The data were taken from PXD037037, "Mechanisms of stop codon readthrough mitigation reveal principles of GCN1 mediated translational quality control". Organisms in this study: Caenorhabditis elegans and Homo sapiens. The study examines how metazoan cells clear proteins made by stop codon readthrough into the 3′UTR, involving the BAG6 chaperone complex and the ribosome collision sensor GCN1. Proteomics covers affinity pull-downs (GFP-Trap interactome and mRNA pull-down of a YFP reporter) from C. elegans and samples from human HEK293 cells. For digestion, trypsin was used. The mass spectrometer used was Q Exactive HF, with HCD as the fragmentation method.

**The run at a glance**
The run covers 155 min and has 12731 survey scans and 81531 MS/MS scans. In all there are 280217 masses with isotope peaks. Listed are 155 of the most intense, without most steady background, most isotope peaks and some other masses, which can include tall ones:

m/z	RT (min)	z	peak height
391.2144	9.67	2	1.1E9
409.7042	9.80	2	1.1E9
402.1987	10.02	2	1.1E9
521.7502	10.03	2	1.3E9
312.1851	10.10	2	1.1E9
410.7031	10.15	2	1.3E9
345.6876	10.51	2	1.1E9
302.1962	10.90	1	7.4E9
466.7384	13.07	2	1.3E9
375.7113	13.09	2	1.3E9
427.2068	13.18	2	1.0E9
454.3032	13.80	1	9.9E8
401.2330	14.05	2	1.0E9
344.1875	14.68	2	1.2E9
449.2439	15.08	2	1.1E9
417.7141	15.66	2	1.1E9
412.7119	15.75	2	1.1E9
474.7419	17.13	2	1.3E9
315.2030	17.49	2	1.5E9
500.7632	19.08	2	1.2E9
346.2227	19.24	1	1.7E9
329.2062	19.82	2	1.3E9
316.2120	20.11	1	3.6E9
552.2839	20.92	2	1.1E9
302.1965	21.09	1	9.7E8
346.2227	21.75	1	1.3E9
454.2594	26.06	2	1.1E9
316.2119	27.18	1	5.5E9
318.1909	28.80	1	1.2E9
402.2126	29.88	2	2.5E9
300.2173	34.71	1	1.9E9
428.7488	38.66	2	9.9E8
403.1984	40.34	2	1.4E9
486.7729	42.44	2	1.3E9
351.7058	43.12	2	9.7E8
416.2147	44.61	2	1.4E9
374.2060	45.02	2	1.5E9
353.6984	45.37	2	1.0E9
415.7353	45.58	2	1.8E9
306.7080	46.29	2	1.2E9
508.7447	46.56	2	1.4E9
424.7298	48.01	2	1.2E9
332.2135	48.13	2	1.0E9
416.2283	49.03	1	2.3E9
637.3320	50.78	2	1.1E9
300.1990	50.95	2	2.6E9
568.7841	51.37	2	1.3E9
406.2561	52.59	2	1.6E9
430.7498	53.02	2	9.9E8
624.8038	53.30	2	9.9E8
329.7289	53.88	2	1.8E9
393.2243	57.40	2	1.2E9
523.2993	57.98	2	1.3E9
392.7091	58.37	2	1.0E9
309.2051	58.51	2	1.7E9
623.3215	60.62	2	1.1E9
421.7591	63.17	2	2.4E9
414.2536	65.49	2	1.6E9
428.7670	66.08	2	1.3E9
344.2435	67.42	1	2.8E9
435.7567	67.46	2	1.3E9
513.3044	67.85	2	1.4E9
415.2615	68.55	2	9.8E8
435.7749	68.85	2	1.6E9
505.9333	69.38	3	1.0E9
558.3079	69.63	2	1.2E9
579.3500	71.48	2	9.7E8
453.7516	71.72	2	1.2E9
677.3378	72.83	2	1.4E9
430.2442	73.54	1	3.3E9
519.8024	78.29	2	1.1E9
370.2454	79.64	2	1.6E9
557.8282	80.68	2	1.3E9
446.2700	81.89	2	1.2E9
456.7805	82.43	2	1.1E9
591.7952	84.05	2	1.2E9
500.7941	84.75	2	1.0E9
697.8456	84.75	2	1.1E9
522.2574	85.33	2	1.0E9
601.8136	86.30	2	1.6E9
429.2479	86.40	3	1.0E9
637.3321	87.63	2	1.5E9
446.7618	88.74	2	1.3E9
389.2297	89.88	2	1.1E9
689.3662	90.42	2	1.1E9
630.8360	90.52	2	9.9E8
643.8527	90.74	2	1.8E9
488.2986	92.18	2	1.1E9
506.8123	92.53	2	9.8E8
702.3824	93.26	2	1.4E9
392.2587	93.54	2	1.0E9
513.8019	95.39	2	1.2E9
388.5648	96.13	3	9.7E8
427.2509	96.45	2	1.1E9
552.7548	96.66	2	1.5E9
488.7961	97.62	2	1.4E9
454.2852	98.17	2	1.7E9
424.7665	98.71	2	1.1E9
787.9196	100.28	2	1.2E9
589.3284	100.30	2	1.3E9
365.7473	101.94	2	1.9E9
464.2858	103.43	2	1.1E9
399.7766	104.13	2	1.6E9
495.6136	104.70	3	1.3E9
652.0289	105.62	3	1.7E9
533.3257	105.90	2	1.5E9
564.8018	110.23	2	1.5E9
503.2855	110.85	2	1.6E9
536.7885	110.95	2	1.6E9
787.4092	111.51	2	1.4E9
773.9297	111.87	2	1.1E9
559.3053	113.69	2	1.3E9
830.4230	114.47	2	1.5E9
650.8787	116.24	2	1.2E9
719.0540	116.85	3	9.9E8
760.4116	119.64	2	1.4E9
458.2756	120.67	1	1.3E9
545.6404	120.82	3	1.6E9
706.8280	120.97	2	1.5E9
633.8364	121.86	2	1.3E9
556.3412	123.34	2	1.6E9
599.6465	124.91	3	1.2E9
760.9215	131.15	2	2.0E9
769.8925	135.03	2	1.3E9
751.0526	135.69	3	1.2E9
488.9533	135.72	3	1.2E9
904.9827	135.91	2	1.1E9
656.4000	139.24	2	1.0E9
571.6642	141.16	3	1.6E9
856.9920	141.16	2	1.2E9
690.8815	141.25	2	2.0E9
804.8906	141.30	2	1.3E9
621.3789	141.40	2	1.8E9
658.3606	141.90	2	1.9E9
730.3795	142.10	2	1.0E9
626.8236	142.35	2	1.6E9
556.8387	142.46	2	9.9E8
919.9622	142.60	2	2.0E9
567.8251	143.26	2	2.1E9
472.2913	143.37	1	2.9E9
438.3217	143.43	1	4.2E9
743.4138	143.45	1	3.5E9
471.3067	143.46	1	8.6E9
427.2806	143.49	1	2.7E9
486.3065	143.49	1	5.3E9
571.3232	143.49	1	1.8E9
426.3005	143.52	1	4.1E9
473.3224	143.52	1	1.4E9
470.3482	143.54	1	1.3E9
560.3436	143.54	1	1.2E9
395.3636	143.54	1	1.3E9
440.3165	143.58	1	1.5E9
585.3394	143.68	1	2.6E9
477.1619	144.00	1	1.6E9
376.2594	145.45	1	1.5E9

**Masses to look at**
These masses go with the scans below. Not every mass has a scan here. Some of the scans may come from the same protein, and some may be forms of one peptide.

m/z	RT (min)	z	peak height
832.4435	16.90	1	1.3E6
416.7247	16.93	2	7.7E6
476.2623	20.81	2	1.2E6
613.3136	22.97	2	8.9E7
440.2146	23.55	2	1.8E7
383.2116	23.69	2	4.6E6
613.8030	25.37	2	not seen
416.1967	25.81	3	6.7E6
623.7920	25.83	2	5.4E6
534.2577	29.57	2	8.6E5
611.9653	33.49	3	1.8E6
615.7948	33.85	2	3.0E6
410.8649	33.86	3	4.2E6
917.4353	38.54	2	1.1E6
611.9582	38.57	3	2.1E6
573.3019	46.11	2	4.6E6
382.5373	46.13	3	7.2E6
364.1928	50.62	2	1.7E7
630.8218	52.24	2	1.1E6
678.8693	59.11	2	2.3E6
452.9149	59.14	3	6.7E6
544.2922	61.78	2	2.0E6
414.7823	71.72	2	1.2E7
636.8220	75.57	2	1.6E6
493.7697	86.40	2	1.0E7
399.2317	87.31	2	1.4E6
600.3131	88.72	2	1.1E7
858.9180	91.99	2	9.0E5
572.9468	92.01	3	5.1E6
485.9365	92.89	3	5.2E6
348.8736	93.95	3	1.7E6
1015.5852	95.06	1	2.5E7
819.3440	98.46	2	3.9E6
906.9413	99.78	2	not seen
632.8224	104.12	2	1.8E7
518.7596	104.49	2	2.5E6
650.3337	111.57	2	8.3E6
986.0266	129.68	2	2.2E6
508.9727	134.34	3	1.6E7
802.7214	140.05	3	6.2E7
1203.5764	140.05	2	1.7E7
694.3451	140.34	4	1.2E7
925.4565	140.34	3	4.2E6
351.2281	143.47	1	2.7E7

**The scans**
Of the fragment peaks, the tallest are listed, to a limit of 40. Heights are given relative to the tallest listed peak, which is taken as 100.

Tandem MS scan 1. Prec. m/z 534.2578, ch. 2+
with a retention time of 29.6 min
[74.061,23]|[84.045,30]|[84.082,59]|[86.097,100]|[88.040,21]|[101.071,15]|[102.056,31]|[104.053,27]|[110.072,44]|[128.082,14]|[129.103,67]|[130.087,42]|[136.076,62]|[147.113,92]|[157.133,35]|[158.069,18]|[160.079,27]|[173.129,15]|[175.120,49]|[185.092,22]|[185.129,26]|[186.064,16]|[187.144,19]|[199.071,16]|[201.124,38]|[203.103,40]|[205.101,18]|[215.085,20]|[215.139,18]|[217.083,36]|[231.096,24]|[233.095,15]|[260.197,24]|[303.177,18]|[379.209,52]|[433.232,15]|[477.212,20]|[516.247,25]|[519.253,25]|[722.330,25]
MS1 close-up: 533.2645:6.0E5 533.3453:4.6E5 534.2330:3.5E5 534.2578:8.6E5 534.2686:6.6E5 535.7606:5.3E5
Peak labels: imm. L/I (86.097), y1 (147.113), y1-H2O (129.103), imm. K-NH3 (84.082), y1-NH3 (130.087), imm. M (104.053), y7 (722.330), imm. T (74.061), imm. D (88.040), b2-H2O (215.085), a2 (205.101), b2 (233.095)
What it could be: {"MTITTDSNGK": "fairly high, 90%"}

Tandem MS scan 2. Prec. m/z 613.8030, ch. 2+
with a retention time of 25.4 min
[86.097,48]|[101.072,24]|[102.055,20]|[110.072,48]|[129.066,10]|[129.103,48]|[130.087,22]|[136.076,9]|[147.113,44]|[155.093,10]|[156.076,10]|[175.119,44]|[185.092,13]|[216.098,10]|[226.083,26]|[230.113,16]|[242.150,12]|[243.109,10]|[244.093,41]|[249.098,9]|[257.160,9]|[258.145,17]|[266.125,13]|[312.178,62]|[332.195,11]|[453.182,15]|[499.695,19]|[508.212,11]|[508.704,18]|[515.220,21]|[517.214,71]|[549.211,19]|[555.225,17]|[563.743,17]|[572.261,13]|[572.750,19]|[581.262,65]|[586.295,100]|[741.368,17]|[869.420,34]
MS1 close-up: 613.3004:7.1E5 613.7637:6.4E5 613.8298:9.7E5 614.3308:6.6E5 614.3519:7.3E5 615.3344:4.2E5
Peak labels: y2 (312.178), imm. H (110.072), imm. L/I (86.097), y1 (175.119), b2 (244.093), y8 (869.420), b2-H2O (226.083), imm. Q (101.072), a1 (102.055), y6 (741.368), b6 (572.261), internal LGA (242.150), a2 (216.098)
What it could be: {"ENLGASQVDHR picked at isotope +1": "high, 99%"}

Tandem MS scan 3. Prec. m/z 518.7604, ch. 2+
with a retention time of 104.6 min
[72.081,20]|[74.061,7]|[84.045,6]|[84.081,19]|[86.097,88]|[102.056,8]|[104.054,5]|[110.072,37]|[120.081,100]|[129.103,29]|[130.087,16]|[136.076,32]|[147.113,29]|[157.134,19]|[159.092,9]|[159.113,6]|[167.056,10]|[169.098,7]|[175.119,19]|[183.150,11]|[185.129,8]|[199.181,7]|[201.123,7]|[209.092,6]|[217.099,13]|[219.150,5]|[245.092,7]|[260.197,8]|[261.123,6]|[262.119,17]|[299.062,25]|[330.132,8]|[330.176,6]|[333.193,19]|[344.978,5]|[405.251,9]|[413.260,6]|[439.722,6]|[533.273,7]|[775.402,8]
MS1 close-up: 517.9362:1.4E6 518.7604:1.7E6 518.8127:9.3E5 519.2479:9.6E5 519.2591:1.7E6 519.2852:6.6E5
Peak labels: imm. F (120.081), imm. L/I (86.097), y1-H2O (129.103), y1 (147.113), imm. K-NH3 (84.081), y2 (333.193), b2 (262.119), y1-NH3 (130.087), imm. W (159.092), imm. E (102.056), internal EAE (330.132), y6 (775.402), y4 (533.273), b2-NH3 (245.092), imm. E-H2O (84.045)
What it could be: {"FNLEAEWK": "fairly high, 95%"}

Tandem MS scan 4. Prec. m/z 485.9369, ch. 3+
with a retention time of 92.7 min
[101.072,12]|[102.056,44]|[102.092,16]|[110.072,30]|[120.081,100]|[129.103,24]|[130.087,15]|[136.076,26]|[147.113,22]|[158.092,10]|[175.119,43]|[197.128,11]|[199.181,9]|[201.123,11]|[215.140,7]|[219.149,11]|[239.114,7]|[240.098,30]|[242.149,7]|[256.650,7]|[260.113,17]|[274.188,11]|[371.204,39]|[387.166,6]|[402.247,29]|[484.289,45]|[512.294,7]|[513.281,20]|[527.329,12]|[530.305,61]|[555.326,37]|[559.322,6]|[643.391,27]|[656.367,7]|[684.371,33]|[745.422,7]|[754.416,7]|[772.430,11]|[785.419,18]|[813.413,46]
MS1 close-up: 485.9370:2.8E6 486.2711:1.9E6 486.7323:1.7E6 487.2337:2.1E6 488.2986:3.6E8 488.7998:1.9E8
Peak labels: b2-NH3 2+ (120.081), y4 (530.305), b7 (813.413), b4 (484.289), imm. E (102.056), y1 (175.119), b3 (371.204), b5 (555.326), b6 (684.371), y3 (402.247), y5 (643.391), y4-NH3 (513.281), a7 (785.419), a5 (527.329), imm. Q (101.072), y6 (772.430), y2 (274.188), y1-NH3 (158.092), y4-H2O (512.294), internal IQ (242.149), y6-H2O (754.416)
What it could be: {"RVDLAEEIQQVR": "high, 99%"}

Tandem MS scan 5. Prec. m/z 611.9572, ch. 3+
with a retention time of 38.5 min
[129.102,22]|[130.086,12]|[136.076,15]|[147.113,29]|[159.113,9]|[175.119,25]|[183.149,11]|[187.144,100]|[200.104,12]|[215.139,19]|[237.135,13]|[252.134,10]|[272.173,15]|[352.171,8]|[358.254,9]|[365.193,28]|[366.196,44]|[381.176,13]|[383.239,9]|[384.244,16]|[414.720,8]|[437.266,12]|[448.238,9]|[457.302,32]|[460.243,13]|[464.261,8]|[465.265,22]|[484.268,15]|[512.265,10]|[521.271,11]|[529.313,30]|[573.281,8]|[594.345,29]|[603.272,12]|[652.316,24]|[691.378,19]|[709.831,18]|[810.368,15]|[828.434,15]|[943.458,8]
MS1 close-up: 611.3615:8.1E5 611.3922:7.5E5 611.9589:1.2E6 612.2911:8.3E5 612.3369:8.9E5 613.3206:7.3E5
Peak labels: a2 (187.144), y1 (175.119), y13 2+ (652.316), b2 (215.139), y7 (691.378), y14 2+ (709.831), y16 2+ (810.368), y8 (828.434), y5 (521.271), y5-H2O 2+ (252.134), y8 2+ (414.720), y9 (943.458), y11 2+ (573.281)
What it could be: {"TLSNN[Deamidated]GTTTDHGITSASR": "high, 98%"}

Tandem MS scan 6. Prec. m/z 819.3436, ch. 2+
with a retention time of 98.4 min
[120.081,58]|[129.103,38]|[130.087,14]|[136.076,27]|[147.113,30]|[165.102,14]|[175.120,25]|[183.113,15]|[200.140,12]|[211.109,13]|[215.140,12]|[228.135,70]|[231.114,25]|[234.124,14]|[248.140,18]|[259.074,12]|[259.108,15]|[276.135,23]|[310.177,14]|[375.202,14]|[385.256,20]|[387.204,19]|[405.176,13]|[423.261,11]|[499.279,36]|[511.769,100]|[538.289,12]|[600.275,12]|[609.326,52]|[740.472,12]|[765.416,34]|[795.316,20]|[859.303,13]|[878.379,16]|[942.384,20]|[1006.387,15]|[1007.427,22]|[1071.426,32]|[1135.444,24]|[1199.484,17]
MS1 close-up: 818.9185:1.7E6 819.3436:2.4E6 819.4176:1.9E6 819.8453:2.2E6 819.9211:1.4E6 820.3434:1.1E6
Peak labels: b2 (228.135), imm. F (120.081), y8-CH4SO (1071.426), y1 (175.120), y8 (1135.444), y7-CH4SO (942.384), y6-CH4SO (795.316), y9-CH4SO (1199.484), y7 (1006.387), b3 (375.202), b2-NH3 (211.109), y6 (859.303), internal FQE (405.176), a2 (200.140)
What it could be: {"INFQEFC[Carbamidomethyl]EM[Oxidation]M[Oxidation]TR": "high, 99%"}

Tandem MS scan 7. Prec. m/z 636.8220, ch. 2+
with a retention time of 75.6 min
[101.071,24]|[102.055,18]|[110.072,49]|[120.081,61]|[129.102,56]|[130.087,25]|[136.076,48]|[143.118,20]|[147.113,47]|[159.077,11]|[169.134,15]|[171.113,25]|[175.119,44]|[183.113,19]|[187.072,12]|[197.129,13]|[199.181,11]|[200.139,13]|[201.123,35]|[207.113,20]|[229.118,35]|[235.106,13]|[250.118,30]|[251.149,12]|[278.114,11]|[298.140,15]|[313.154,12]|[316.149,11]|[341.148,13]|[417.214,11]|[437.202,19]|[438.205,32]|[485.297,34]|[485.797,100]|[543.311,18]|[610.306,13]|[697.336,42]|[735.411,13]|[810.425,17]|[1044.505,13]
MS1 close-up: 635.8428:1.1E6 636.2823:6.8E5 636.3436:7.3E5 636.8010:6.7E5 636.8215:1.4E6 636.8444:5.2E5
Peak labels: imm. F (120.081), y1-H2O (129.102), y1 (147.113), y7 (697.336), a2 (201.123), b2 (229.118), y1-NH3 (130.087), y8 (810.425), b3-H2O (298.140), y6 (610.306), b3 (316.149)
What it could be: {"LDSFLSTTSSSK": "high, 99%"}

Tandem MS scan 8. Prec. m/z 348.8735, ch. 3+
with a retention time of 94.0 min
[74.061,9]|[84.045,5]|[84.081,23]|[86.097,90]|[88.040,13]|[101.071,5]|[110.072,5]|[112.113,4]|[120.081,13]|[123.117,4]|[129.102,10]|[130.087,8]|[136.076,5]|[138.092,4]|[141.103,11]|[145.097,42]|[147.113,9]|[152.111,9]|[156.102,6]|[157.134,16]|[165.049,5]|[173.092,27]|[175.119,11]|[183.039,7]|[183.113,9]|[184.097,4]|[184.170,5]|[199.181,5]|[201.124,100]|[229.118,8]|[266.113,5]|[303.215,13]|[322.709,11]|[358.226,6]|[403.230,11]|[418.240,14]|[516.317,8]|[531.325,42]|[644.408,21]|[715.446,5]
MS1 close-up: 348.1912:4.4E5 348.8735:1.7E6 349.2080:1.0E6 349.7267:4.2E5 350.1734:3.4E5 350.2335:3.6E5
Peak labels: a2 (201.124), imm. L/I (86.097), internal TA-CO (145.097), y4 (531.325), internal TA (173.092), imm. K-NH3 (84.081), y5 (644.408), y3 (418.240), a1 (88.040), y2 (303.215), y5 2+ (322.709), y1-H2O (129.102), y2 2+ (152.111), y1 (147.113), y1 2+ (74.061), y1-NH3 (130.087), b2 (229.118), y6 2+ (358.226), y6 (715.446)
What it could be: {"DLTAILDRK": "high, 99%"}

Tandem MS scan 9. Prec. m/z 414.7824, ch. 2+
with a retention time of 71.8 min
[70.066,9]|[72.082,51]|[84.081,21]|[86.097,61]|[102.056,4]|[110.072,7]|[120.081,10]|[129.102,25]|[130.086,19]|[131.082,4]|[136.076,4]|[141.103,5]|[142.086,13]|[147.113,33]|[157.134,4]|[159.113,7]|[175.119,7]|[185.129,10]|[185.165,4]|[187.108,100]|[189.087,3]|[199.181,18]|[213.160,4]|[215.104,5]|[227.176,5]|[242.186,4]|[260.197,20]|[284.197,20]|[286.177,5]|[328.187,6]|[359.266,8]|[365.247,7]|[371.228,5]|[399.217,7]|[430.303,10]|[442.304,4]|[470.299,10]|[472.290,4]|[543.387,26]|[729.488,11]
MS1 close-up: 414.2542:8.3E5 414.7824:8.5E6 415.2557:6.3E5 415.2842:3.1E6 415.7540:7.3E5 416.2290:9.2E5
Peak labels: imm. L/I (86.097), imm. V (72.082), y1 (147.113), y5 (543.387), y1-H2O (129.102), imm. K-NH3 (84.081), y2 (260.197), internal LAV (284.197), y1-NH3 (130.086), y6 (729.488), y4 (430.303), b4 (470.299), internal LA (185.129), y3 (359.266), y6 2+ (365.247), b2 (286.177), internal K[Carboxymethyl]LA (371.228), a4 (442.304), internal LA-CO (157.134), internal VL-CO (185.165), y2-H2O (242.186), internal VL (213.160)
What it could be: {"VK[Carboxymethyl]LAVLK": "medium, 75%", "anything else": "very low, 25%"}

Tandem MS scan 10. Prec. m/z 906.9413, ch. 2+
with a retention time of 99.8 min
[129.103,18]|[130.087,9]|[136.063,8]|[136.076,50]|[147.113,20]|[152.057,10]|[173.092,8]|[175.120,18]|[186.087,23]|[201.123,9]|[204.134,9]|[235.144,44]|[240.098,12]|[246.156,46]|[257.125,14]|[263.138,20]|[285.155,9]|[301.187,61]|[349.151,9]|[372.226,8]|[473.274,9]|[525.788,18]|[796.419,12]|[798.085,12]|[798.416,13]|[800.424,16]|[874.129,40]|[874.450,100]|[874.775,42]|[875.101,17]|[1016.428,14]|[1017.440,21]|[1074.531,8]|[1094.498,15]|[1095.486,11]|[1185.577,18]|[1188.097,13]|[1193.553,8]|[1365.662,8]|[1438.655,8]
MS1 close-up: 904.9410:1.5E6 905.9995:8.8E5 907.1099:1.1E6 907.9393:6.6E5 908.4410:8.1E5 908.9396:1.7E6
Peak labels: y3 (301.187), imm. Y (136.076), a2 (235.144), b2 (263.138), y1 (147.113), y1-H2O (129.103), y10 (1094.498), internal GQA (257.125), y1-NH3 (130.087), y5 (473.274), y2 (204.134), internal VGQ (285.155), y11 (1193.553), y13 (1365.662), y4 (372.226)
What it could be: {"YVGQATVSEFEETAPGK": "high, 99%"}

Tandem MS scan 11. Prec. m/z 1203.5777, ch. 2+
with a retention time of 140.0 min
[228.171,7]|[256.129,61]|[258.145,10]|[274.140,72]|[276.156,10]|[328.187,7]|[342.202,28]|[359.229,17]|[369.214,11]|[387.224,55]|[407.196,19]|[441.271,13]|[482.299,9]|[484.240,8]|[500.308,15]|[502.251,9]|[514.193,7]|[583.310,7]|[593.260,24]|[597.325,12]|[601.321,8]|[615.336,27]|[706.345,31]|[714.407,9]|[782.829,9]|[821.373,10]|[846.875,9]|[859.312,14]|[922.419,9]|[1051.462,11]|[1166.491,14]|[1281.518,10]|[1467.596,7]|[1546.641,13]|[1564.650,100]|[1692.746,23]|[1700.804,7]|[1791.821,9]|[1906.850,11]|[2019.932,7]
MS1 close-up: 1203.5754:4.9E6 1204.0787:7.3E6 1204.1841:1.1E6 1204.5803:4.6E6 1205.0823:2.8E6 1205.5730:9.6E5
Peak labels: y13 (1564.650), b3 (274.140), b3-H2O (256.129), b4 (387.224), y6 (706.345), internal ILD (342.202), b6 (615.336), y5 (593.260), y14 (1692.746), y3 (407.196), a4 (359.229), b5 (500.308), y10 (1166.491), internal VILD (441.271), y13-H2O (1546.641), b6-H2O (597.325), y16 (1906.850), y9 (1051.462), b4-H2O (369.214), y2-H2O (258.145), y2 (276.156), y11 (1281.518), y7 (821.373), y14 2+ (846.875), y15 (1791.821), b7 (714.407), y13 2+ (782.829), y8 (922.419), b5-H2O (482.299), internal VK (228.171), y12 (1467.596), internal LDV (328.187), b15 (1700.804), y17 (2019.932), internal PWDD (514.193)
What it could be: {"SSVILDVKPWDDETDLGEMEK": "high, 99%"}

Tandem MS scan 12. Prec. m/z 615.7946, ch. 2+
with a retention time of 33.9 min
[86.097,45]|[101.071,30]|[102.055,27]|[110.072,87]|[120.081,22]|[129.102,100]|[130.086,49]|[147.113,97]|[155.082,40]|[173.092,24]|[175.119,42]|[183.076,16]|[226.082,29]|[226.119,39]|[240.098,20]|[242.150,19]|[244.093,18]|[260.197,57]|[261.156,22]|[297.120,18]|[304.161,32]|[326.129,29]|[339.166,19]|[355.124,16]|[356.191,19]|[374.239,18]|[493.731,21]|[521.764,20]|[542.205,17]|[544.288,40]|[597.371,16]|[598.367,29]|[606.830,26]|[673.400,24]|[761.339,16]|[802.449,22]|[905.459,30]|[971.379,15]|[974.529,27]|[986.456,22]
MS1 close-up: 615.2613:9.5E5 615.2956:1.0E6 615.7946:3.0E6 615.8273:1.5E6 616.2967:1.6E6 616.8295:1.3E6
Peak labels: y1-H2O (129.102), y1 (147.113), imm. H (110.072), y2 (260.197), y1-NH3 (130.086), imm. L/I (86.097), imm. Q (101.071), y8 (905.459), b3 (326.129), y9 2+ (521.764)
What it could be: {"MGHSLSDQDIK": "fairly high, 90%"}

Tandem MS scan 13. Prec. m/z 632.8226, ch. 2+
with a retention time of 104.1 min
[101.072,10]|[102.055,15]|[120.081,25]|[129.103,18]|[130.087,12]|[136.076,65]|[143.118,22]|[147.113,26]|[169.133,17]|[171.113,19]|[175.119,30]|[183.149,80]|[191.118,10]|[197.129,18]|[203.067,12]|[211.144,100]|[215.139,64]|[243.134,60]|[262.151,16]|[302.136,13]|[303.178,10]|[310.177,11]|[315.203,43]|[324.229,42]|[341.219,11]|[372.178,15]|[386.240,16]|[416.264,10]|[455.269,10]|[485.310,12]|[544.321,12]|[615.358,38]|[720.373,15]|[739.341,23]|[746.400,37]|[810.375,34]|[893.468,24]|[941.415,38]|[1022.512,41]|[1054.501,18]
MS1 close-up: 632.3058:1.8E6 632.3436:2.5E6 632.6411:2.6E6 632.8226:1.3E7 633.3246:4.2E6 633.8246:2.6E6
Peak labels: a2 (215.139), b2 (243.134), y8 (1022.512), y5 (615.358), y6 (746.400), y1 (175.119), imm. F (120.081), y7 (893.468), imm. E (102.055), b3 (372.178), y4 (544.321), imm. Q (101.072), y2 (303.178), y3 (416.264)
What it could be: {"LEEFMAQLQR": "high, 99%"}

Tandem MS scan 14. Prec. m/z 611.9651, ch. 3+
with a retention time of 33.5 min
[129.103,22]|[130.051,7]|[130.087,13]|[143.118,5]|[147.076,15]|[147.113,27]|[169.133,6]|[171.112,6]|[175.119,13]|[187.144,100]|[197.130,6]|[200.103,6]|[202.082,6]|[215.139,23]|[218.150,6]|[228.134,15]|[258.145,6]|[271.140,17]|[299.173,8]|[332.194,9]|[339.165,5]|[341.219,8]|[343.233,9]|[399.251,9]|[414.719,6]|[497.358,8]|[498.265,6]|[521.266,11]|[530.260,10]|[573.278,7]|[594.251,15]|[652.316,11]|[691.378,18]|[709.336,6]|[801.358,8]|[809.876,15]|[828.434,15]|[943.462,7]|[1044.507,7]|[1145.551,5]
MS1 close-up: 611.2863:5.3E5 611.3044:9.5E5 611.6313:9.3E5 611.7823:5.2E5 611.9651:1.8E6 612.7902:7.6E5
Peak labels: a2 (187.144), b2 (215.139), y7 (691.378), y16 2+ (809.876), y8 (828.434), y1 (175.119), y13 2+ (652.316), y5 (521.266), b5 (530.260), y16-NH3 2+ (801.358), y11 2+ (573.278), y9 (943.462), y10 (1044.507), b2-H2O (197.130), internal SN (202.082), internal GI (171.112), y14 2+ (709.336), y8 2+ (414.719), y11 (1145.551), internal GI-CO (143.118)
What it could be: {"TLSNNGTTTDHGITSASR picked at isotope +1": "high, 99%"}

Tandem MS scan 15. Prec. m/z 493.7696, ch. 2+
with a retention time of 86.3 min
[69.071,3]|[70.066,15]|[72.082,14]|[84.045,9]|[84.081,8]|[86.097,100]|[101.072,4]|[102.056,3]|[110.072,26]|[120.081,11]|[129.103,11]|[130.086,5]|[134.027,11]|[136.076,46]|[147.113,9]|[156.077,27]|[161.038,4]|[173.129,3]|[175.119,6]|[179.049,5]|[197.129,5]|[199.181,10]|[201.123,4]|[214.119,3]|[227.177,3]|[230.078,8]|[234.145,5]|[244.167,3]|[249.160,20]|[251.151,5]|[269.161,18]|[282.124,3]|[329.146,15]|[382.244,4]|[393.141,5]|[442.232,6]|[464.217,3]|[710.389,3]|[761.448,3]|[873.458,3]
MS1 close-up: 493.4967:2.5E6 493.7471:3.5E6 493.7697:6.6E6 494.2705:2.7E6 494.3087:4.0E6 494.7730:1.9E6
Peak labels: imm. L/I (86.097), imm. Y (136.076), y1 (156.077), imm. H (110.072), a2 (249.160), y2 (269.161), internal DNV (329.146), imm. V (72.082), internal IL-CO (199.181), internal DN (230.078), internal DNVI (442.232), y2-H2O (251.151), internal YDN (393.141), y3 (382.244), internal NV (214.119), y7 (873.458), y6 (710.389), internal IL (227.177)
What it could be: {"IYDNVILH": "high, 99%"}

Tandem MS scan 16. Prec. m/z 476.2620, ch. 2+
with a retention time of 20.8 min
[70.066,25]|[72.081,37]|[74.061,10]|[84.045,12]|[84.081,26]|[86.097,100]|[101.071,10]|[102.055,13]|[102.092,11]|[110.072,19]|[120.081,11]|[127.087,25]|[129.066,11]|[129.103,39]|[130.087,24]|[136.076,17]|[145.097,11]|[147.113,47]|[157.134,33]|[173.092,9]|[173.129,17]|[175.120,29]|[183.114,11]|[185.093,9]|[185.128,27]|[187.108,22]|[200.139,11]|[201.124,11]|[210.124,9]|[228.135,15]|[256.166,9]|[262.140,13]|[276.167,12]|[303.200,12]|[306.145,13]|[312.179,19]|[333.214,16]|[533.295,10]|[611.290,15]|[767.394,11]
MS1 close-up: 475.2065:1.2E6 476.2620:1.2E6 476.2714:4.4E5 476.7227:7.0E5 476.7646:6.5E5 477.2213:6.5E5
Peak labels: imm. L/I (86.097), y1 (147.113), y1-H2O (129.103), a2 (157.134), b2 (185.128), imm. K-NH3 (84.081), y1-NH3 (130.087), imm. Y (136.076), y2 (333.214), imm. E (102.055), internal AAY (306.145), imm. E-H2O (84.045), y6 (767.394), y4 (533.295), b3 (256.166)
What it could be: {"LAAYAEK[Carboxymethyl]K": "medium, 75%", "anything else": "very low, 25%"}

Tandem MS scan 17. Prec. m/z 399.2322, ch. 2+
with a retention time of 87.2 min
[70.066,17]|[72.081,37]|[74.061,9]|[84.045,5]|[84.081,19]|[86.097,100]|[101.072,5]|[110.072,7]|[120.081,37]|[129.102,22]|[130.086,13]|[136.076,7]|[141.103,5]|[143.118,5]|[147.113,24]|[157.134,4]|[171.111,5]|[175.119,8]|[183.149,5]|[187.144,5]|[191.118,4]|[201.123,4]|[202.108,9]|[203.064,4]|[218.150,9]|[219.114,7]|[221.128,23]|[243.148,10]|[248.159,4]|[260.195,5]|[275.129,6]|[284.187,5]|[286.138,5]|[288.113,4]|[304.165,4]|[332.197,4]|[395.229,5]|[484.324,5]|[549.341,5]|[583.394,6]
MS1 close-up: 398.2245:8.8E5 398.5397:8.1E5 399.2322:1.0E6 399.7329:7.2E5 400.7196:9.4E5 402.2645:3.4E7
Peak labels: imm. L/I (86.097), imm. F (120.081), y1 (147.113), a2 (221.128), y1-H2O (129.102), imm. K-NH3 (84.081), y1-NH3 (130.086), y2 (218.150), a1 (74.061), internal FA (219.114), y5 (549.341), internal AFI (332.197), y2-NH3 (201.123), internal FA-CO (191.118)
What it could be: {"TFAFIAK": "low, 55%", "anything else": "low, 45%"}

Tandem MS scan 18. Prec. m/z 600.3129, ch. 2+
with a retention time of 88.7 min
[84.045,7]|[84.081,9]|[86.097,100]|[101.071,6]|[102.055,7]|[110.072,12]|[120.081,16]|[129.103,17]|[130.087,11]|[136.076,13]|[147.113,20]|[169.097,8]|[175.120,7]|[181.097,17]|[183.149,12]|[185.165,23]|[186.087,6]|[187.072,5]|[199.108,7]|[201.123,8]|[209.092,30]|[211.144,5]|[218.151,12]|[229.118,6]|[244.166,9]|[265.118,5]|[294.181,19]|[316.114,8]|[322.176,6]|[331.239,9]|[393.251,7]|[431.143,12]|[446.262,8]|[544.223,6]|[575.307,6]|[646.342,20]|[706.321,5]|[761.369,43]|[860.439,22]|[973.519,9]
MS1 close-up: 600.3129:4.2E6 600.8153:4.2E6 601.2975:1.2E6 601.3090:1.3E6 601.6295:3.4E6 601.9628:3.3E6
Peak labels: imm. L/I (86.097), y7 (761.369), b2-H2O (209.092), y8 (860.439), y1 (147.113), y6 (646.342), y1-H2O (129.103), internal DAED (431.143), internal PI-CO (183.149), y2 (218.151), y1-NH3 (130.087), imm. K-NH3 (84.081), y9 (973.519), y3 (331.239), y2-NH3 (201.123), y4 (446.262), internal DAE (316.114), imm. E-H2O (84.045), a2 (199.108), a1 (102.055), y5 (575.307), b3-H2O (322.176), internal DL (229.118), internal PI (211.144), internal DA (187.072)
What it could be: {"EPIVDAEDLAK": "high, 99%"}

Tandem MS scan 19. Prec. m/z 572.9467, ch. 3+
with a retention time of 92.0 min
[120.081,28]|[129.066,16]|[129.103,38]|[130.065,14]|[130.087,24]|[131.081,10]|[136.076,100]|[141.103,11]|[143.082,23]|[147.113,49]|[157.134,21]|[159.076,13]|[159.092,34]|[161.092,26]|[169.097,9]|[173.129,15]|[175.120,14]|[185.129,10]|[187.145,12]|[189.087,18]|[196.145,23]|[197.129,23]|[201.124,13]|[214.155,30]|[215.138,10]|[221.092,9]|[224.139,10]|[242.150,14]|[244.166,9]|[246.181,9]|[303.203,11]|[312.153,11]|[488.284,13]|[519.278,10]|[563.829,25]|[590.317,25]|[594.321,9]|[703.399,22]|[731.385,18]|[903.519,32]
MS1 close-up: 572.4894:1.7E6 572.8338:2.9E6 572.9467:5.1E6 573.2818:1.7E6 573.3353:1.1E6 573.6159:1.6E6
Peak labels: imm. Y (136.076), y1 (147.113), y1-H2O (129.103), imm. F (120.081), a2 (161.092), y1-NH3 (130.087), y6 (731.385), b2 (189.087), y2 (246.181), y5 (594.321)
What it could be: {"STYGTTDFIHANYVK": "fairly high, 90%"}
Probable co-eluting peptide: QISLLASEGVK (2+, m/z 572.83): b2 (242.150), y3 (303.203), y5 (519.278), y6 (590.317), y7 (703.399), y9 (903.519)

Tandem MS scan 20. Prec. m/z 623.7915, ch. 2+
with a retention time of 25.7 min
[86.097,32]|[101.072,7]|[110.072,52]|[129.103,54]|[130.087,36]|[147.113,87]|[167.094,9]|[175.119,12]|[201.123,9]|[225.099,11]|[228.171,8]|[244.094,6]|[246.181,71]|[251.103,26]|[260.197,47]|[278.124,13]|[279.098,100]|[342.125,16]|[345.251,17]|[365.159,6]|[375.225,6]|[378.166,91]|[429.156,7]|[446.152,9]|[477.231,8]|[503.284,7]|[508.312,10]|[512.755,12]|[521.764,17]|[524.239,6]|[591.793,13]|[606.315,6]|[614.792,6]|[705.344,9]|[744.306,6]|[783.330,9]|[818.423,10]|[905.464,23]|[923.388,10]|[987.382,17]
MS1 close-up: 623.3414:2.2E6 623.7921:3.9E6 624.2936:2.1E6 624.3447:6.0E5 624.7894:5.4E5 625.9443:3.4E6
Compared with scan 12, this peptide measures about 15.99 Da heavier. The peaks in common include that scan's y1, y2, y8 and y9 2+. Moved by the same mass: scan 12's b3 to 342.125.
Peak labels: y1 (147.113), y1-H2O (129.103), imm. H (110.072), y2 (260.197), y1-NH3 (130.087), imm. L/I (86.097), y8 (905.464), y9 2+ (521.764), b9 (987.382), b3 (342.125), precursor-CH4SO 2+ (591.793), b3-CH4SO (278.124), y9-H2O 2+ (512.755), internal HS (225.099), b9-CH4SO (923.388), y7 (818.423), y6 (705.344), internal SL (201.123), internal SDQD (446.152), imm. Q (101.072), b4 (429.156), y4 (503.284), b7 (744.306), y3 (375.225), b4-CH4SO (365.159), precursor-H2O 2+ (614.792), internal DQ (244.094)
What it could be: {"M[Oxidation]GHSLSDQDIK": "high, 99%"}

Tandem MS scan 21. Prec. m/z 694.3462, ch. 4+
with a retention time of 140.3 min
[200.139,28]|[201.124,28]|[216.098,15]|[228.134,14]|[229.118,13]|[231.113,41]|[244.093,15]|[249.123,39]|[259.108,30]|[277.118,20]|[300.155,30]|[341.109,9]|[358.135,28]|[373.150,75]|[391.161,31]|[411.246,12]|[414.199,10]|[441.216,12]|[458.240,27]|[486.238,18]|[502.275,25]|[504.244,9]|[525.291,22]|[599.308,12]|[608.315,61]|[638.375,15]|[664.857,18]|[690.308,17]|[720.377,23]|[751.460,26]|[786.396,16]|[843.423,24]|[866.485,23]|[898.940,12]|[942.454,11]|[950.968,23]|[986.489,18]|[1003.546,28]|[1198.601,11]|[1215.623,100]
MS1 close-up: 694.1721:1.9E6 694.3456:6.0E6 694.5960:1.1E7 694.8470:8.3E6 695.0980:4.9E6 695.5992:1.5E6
Peak labels: y10 (1215.623), b3-H2O (373.150), y10 2+ (608.315), a2 (249.123), b3 (391.161), b2-H2O (259.108), internal IAD (300.155), internal DI-CO (201.124), y8 (1003.546), internal QND (358.135), internal NI-CO (200.139), y6 (751.460), y8 2+ (502.275), y14 2+ (843.423), y16 2+ (950.968), y12-NH3 2+ (720.377), y7 (866.485), y4 (525.291), b2 (277.118), y11 2+ (664.857), b4-H2O (486.238), y17 2+ (986.489), b6 (690.308), y13 2+ (786.396), internal SQ (216.098), internal DQ (244.093), y5 (638.375), internal NI (228.134), internal DI (229.118), y15-NH3 2+ (898.940), y10-H2O 2+ (599.308), y3 (411.246), y16-NH3 2+ (942.454), y10-NH3 (1198.601), internal NIAD (414.199), b4 (504.244)
What it could be: {"EFNIADIASQNDQLPDHDLLNHVR": "high, 99%"}

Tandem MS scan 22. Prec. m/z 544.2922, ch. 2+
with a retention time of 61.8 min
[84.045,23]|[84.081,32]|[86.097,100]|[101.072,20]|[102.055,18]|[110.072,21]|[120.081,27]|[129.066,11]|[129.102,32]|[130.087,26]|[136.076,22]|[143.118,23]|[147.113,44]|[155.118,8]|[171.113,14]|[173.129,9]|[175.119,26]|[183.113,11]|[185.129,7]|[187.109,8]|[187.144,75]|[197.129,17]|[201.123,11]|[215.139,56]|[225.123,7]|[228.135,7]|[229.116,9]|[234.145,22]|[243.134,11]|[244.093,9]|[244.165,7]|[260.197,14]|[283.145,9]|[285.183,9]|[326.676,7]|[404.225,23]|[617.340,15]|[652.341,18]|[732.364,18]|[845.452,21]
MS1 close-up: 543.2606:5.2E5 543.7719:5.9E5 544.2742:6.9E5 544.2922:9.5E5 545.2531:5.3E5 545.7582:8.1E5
Peak labels: imm. L/I (86.097), a2 (215.139), y1 (175.119), imm. E-H2O (84.045), y4 (404.225), y8 (845.452), y7 (732.364), a1 (102.055), y6 (617.340), b2 (243.134), b2-H2O (225.123)
What it could be: {"EILDNVGTAR": "high, 99%"}

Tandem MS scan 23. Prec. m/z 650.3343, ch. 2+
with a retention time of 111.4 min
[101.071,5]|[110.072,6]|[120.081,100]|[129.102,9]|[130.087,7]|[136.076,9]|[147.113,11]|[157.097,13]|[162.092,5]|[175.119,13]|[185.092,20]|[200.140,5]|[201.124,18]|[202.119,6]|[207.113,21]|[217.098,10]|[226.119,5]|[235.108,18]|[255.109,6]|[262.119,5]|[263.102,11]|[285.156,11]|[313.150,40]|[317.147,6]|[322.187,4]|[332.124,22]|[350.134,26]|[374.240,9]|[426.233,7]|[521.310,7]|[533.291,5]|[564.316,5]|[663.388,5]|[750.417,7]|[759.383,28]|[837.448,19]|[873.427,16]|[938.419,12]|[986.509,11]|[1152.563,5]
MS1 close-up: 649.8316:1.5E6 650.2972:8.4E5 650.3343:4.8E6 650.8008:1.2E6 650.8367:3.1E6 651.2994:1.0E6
Peak labels: imm. F (120.081), b3 (350.134), b3-H2O (332.124), a2 (207.113), y8 (837.448), b2 (235.108), internal IS (201.124), y1 (147.113), b2-H2O (217.098), y3 (374.240), y1-H2O (129.102), y1-NH3 (130.087), y4 (521.310), y7 (750.417), internal SSAA (317.147), internal FN (262.119), y10 2+ (533.291), y6 (663.388)
What it could be: {"FSDISSAAFNIK": "high, 99%"}

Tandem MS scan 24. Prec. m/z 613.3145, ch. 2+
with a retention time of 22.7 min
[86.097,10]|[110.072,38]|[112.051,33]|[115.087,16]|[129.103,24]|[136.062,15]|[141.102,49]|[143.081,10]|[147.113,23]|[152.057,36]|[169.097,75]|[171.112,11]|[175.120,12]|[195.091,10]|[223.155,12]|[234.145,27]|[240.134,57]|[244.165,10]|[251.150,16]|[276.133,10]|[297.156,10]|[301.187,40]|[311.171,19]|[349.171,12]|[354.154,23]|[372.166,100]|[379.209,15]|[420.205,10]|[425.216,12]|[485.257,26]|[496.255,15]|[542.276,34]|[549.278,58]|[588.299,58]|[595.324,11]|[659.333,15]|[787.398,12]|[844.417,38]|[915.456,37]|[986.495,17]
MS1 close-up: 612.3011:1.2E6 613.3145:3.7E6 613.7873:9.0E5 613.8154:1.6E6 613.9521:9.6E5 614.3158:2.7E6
Peak labels: nothing assigned
What it could be: not identified

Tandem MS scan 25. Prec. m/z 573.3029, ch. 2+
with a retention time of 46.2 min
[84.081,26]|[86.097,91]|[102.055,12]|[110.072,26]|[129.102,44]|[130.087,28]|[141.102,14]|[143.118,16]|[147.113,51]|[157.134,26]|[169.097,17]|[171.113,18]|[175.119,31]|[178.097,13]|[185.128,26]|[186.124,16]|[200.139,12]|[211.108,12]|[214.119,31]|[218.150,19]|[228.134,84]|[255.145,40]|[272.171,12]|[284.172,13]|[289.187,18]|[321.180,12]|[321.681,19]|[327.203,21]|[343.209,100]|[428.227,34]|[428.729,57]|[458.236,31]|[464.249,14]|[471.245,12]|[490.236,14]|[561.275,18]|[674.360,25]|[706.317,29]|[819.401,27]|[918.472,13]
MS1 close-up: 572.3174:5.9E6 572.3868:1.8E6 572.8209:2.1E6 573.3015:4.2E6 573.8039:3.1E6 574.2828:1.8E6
Peak labels: imm. L/I (86.097), b2 (228.134), y1 (147.113), y1-H2O (129.102), y4 (428.227), y6 (706.317), y1-NH3 (130.087), y7 (819.401), imm. K-NH3 (84.081), imm. H (110.072), b3 (327.203), y2 (284.172), y8 (918.472), b2-NH3 (211.108), a2 (200.139)
What it could be: {"INVIYDGSHK": "high, 99%"}

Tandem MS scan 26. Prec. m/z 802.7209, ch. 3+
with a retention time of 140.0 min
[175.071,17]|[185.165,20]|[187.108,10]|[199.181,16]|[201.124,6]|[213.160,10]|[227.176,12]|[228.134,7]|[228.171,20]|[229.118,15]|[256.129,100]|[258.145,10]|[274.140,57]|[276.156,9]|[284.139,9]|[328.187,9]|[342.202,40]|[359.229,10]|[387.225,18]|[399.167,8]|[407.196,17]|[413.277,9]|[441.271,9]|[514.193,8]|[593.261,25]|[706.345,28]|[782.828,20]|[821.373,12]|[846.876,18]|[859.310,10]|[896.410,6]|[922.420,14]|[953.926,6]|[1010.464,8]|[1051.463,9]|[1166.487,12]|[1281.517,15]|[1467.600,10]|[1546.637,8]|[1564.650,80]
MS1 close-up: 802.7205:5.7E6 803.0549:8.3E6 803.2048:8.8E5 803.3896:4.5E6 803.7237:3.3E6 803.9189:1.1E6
The same neutral mass as scan 11, at another charge and at about the same time. The peaks in common include that scan's y8, y9, y10, y11, y12, y13, y13 2+ and y14 2+.
Peak labels: b3-H2O (256.129), y13 (1564.650), b3 (274.140), internal ILD (342.202), y6 (706.345), y5 (593.261), internal VK (228.171), y13 2+ (782.828), internal VI-CO (185.165), b4 (387.225), y14 2+ (846.876), b2 (175.071), y3 (407.196), internal IL-CO (199.181), internal LD (229.118), y11 (1281.517), y8 (922.420), internal IL (227.176), y7 (821.373), y10 (1166.487), y12 (1467.600), internal SV (187.108), internal VI (213.160), y2-H2O (258.145), a4 (359.229), internal PW (284.139), y2 (276.156), internal VILD (441.271), y9 (1051.463), internal LDV (328.187), internal SVIL (413.277), y17 2+ (1010.464), y13-H2O (1546.637), internal PWD (399.167), internal PWDD (514.193), y15 2+ (896.410), internal LD-CO (201.124), y16 2+ (953.926)
What it could be: {"SSVILDVKPWDDETDLGEMEK": "high, 99%"}

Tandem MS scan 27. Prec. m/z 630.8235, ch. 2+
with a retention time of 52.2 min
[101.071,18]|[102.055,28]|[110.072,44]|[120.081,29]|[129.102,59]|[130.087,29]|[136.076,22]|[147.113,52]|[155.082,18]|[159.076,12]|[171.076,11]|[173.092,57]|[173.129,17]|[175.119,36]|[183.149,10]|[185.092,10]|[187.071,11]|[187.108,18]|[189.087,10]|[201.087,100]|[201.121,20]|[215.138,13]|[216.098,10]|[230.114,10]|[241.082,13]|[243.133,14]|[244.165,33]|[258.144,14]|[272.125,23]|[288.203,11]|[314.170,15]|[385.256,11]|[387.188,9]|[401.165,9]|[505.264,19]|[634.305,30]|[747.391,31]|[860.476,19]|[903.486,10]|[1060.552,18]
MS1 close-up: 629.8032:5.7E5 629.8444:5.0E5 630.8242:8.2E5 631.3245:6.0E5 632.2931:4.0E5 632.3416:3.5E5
Peak labels: b2 (201.087), y1-H2O (129.102), a2 (173.092), y1 (147.113), y6 (747.391), y5 (634.305), y1-NH3 (130.087), imm. E (102.055), b3 (272.125), y4 (505.264), y7 (860.476), y9 (1060.552), imm. Q (101.071), internal AEL (314.170), internal EL (243.133), y2-H2O (258.144), internal EL-CO (215.138), internal TQ (230.114), y3-NH3 (387.188), b4 (401.165)
What it could be: {"AEAELIETQEK": "high, 99%"}

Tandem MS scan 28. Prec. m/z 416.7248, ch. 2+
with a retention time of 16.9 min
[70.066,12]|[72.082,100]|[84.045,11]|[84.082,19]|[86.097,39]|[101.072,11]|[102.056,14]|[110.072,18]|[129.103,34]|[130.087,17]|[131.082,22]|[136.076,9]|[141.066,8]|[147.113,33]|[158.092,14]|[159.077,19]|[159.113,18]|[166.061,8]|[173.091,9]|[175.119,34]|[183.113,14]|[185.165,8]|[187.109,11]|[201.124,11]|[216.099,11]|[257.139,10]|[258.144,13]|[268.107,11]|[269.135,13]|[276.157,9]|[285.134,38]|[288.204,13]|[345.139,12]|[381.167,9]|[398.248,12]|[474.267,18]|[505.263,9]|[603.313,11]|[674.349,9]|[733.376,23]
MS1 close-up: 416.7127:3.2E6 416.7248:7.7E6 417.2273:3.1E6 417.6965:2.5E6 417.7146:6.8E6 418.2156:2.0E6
Peak labels: imm. V (72.082), imm. L/I (86.097), y1-H2O (129.103), y1 (147.113), y6 (733.376), imm. K-NH3 (84.082), a2 (159.113), y1-NH3 (130.087), imm. E (102.056), y2-H2O (258.144), internal SQE (345.139), imm. Q (101.072), imm. E-H2O (84.045), b2 (187.109), y2 (276.157)
What it could be: {"VSQELEK": "fairly high, 95%"}

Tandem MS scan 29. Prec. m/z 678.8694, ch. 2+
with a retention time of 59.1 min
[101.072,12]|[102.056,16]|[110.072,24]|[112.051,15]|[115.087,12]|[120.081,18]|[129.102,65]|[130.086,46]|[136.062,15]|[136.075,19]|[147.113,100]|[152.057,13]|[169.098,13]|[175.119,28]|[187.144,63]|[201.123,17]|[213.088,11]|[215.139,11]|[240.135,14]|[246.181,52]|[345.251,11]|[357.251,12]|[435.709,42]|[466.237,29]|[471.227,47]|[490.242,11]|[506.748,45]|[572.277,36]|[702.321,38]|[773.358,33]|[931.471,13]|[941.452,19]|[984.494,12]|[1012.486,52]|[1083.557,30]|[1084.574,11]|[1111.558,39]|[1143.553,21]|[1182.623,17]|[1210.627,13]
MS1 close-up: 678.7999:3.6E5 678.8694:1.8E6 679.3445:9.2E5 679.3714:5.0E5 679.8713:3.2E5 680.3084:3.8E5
Peak labels: y1 (147.113), y1-H2O (129.102), y2 (246.181), b10 (1012.486), b9 2+ (471.227), y1-NH3 (130.086), b10 2+ (506.748), b8 2+ (435.709), b11 (1111.558), b6 (702.321), b7 (773.358), a11 (1083.557), b9 (941.452), imm. F (120.081), a12 (1182.623), imm. E (102.056), internal APA (240.135), b12 (1210.627), internal AP (169.098), a10 (984.494), b4 (490.242), internal PD (213.088), y3 (345.251)
What it could be: {"FRGEPDAPAAVVK": "high, 98%"}

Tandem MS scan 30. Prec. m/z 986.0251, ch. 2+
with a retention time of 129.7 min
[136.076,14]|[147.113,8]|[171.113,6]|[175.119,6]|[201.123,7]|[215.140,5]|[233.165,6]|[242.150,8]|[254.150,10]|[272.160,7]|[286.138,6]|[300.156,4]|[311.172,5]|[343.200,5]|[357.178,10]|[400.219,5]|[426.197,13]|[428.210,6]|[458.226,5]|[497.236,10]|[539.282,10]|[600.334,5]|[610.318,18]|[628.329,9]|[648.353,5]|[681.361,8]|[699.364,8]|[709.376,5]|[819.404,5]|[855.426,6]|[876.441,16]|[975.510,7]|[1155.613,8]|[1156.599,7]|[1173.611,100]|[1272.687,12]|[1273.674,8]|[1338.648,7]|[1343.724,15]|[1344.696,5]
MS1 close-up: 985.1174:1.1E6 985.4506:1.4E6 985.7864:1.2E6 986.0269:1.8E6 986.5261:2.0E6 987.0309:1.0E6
Peak labels: y12 (1173.611), b7-H2O (610.318), y9 (876.441), y14 (1343.724), y13 (1272.687), b3-H2O (254.150), internal LADG (357.178), b6-H2O (497.236), b7 (628.329), y1 (147.113), b8 (699.364), b8-H2O (681.361), internal GLA (242.150), y12-H2O (1155.613), y2-NH3 (201.123), y12-NH3 (1156.599), b3 (272.160), y10 (975.510), internal DGL (286.138), internal GL (171.113), a7 (600.334), y6 (648.353), b4 (343.200), b5 (458.226), internal LAD (300.156)
What it could be: {"ASLADGLAVPTVGGNSLETAK": "high, 99%"}

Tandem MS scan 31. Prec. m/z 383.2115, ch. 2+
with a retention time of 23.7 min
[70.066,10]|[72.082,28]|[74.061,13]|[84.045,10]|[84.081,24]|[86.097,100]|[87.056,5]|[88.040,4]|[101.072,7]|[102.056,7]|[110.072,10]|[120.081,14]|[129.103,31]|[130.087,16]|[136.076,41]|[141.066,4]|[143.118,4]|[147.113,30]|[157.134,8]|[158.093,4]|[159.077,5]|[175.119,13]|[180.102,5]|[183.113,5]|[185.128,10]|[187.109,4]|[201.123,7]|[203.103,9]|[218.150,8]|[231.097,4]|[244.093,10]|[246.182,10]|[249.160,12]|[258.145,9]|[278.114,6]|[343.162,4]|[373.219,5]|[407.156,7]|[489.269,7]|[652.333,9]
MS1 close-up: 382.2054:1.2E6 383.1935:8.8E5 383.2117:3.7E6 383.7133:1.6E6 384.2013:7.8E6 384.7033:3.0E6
Peak labels: imm. L/I (86.097), imm. Y (136.076), y1-H2O (129.103), y1 (147.113), imm. K-NH3 (84.081), y1-NH3 (130.087), imm. E-H2O (84.045), b2 (185.128), y2-H2O (258.145), y6 (652.333), a2 (157.134), imm. E (102.056)
What it could be: {"LAAYAEK": "fairly high, 85%", "anything else": "very low, 15%"}

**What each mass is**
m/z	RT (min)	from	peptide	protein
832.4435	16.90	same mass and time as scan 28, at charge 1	VSQELEK	unc-116
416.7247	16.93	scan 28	VSQELEK	unc-116
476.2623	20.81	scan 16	LAAYAEK[Carboxymethyl]K (uncertain)	eef-1B.1, if the peptide is right
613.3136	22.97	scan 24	unknown	-
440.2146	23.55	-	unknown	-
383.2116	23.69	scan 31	LAAYAEK	eef-1B.1
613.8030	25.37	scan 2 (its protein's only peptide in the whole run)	ENLGASQVDHR picked at isotope +1	Kinesin motor domain-containing protein (X5M5W2) (rests on one peptide)
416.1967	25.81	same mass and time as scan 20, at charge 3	M[Oxidation]GHSLSDQDIK	cal-5
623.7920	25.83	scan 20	M[Oxidation]GHSLSDQDIK	cal-5
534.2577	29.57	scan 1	MTITTDSNGK	hpo-32
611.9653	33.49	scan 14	TLSNNGTTTDHGITSASR picked at isotope +1	hpo-32
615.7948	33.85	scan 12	MGHSLSDQDIK	cal-5
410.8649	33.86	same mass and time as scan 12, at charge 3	MGHSLSDQDIK	cal-5
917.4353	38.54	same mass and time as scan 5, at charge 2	TLSNN[Deamidated]GTTTDHGITSASR	hpo-32
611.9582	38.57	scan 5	TLSNN[Deamidated]GTTTDHGITSASR	hpo-32
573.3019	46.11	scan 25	INVIYDGSHK	hpo-32
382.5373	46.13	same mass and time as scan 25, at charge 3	INVIYDGSHK	hpo-32
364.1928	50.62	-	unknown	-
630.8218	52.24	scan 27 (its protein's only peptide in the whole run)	AEAELIETQEK	Kinesin motor domain-containing protein (X5M5W2) (rests on one peptide)
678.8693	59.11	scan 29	FRGEPDAPAAVVK	mrpl-32
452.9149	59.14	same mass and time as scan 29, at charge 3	FRGEPDAPAAVVK	mrpl-32
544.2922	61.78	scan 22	EILDNVGTAR	a variant or close relative of cyp-14a5
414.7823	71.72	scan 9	VK[Carboxymethyl]LAVLK (uncertain)	RPS27A (or a close relative), if the peptide is right
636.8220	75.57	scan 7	LDSFLSTTSSSK	spsp-1
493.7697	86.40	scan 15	IYDNVILH	srdh-1
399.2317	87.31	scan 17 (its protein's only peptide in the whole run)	TFAFIAK (uncertain)	cyp-33a1, if the peptide is right (rests on one peptide)
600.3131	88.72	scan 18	EPIVDAEDLAK	maph-1.2
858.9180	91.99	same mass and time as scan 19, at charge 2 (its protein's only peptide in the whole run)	STYGTTDFIHANYVK	egg-3 (rests on one peptide)
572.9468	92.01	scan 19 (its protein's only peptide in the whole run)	STYGTTDFIHANYVK	egg-3 (rests on one peptide)
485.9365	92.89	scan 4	RVDLAEEIQQVR	eat-3
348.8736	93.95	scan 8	DLTAILDRK	wars-1
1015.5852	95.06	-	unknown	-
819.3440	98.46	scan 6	INFQEFC[Carbamidomethyl]EM[Oxidation]M[Oxidation]TR	cal-5
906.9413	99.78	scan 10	YVGQATVSEFEETAPGK	Histidine phosphatase family protein (Q9BL94)
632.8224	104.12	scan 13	LEEFMAQLQR	eat-3
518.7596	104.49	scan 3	FNLEAEWK	eat-3
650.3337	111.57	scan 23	FSDISSAAFNIK	srdh-1
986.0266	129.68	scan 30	ASLADGLAVPTVGGNSLETAK	srdh-1
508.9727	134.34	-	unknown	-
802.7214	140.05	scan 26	SSVILDVKPWDDETDLGEMEK	eef-1B.1 (or a close relative)
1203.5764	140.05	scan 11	SSVILDVKPWDDETDLGEMEK	eef-1B.1 (or a close relative)
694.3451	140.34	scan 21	EFNIADIASQNDQLPDHDLLNHVR	unc-116
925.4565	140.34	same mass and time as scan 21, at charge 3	EFNIADIASQNDQLPDHDLLNHVR	unc-116
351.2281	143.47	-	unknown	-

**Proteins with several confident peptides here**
- Scans 1, 5, 14 and 25: 3 peptides of Remorin_C domain-containing protein (hpo-32, P91017). These scans cover residues 18-27, 188-205 and 303-312 of its 344 residues.
- Scans 2 and 27: 2 peptides of Kinesin motor domain-containing protein (CELE_T28C6.7, X5M5W2). These scans cover residues 405-415 and 1797-1807 of its 2318 residues.
- Scans 3, 4 and 13: 3 peptides of Dynamin-like GTPase OPA1, mitochondrial (eat-3, Q18965). These scans cover residues 571-578, 935-946 and 952-961 of its 964 residues.
- Scans 6, 12 and 20: 2 peptides of EF-hand domain-containing protein (cal-5, Q18136). These scans cover residues 119-129 and 143-154 of its 156 residues.
- Scans 11, 26 and 31: 2 peptides of Probable elongation factor 1-beta/1-delta 1 (eef-1B.1, P34460). These scans cover residues 110-116 and 127-147 of its 213 residues. 1 of the peptides could also come from a close relative. Scan 16 may belong here too.
- Scans 15, 23 and 30: 3 peptides of L-serine deaminase (srdh-1, Q21080). These scans cover residues 101-112, 322-342 and 492-499 of its 499 residues.
- Scans 21 and 28: 2 peptides of Kinesin heavy chain (unc-116, P34540). These scans cover residues 452-458 and 571-594 of its 815 residues.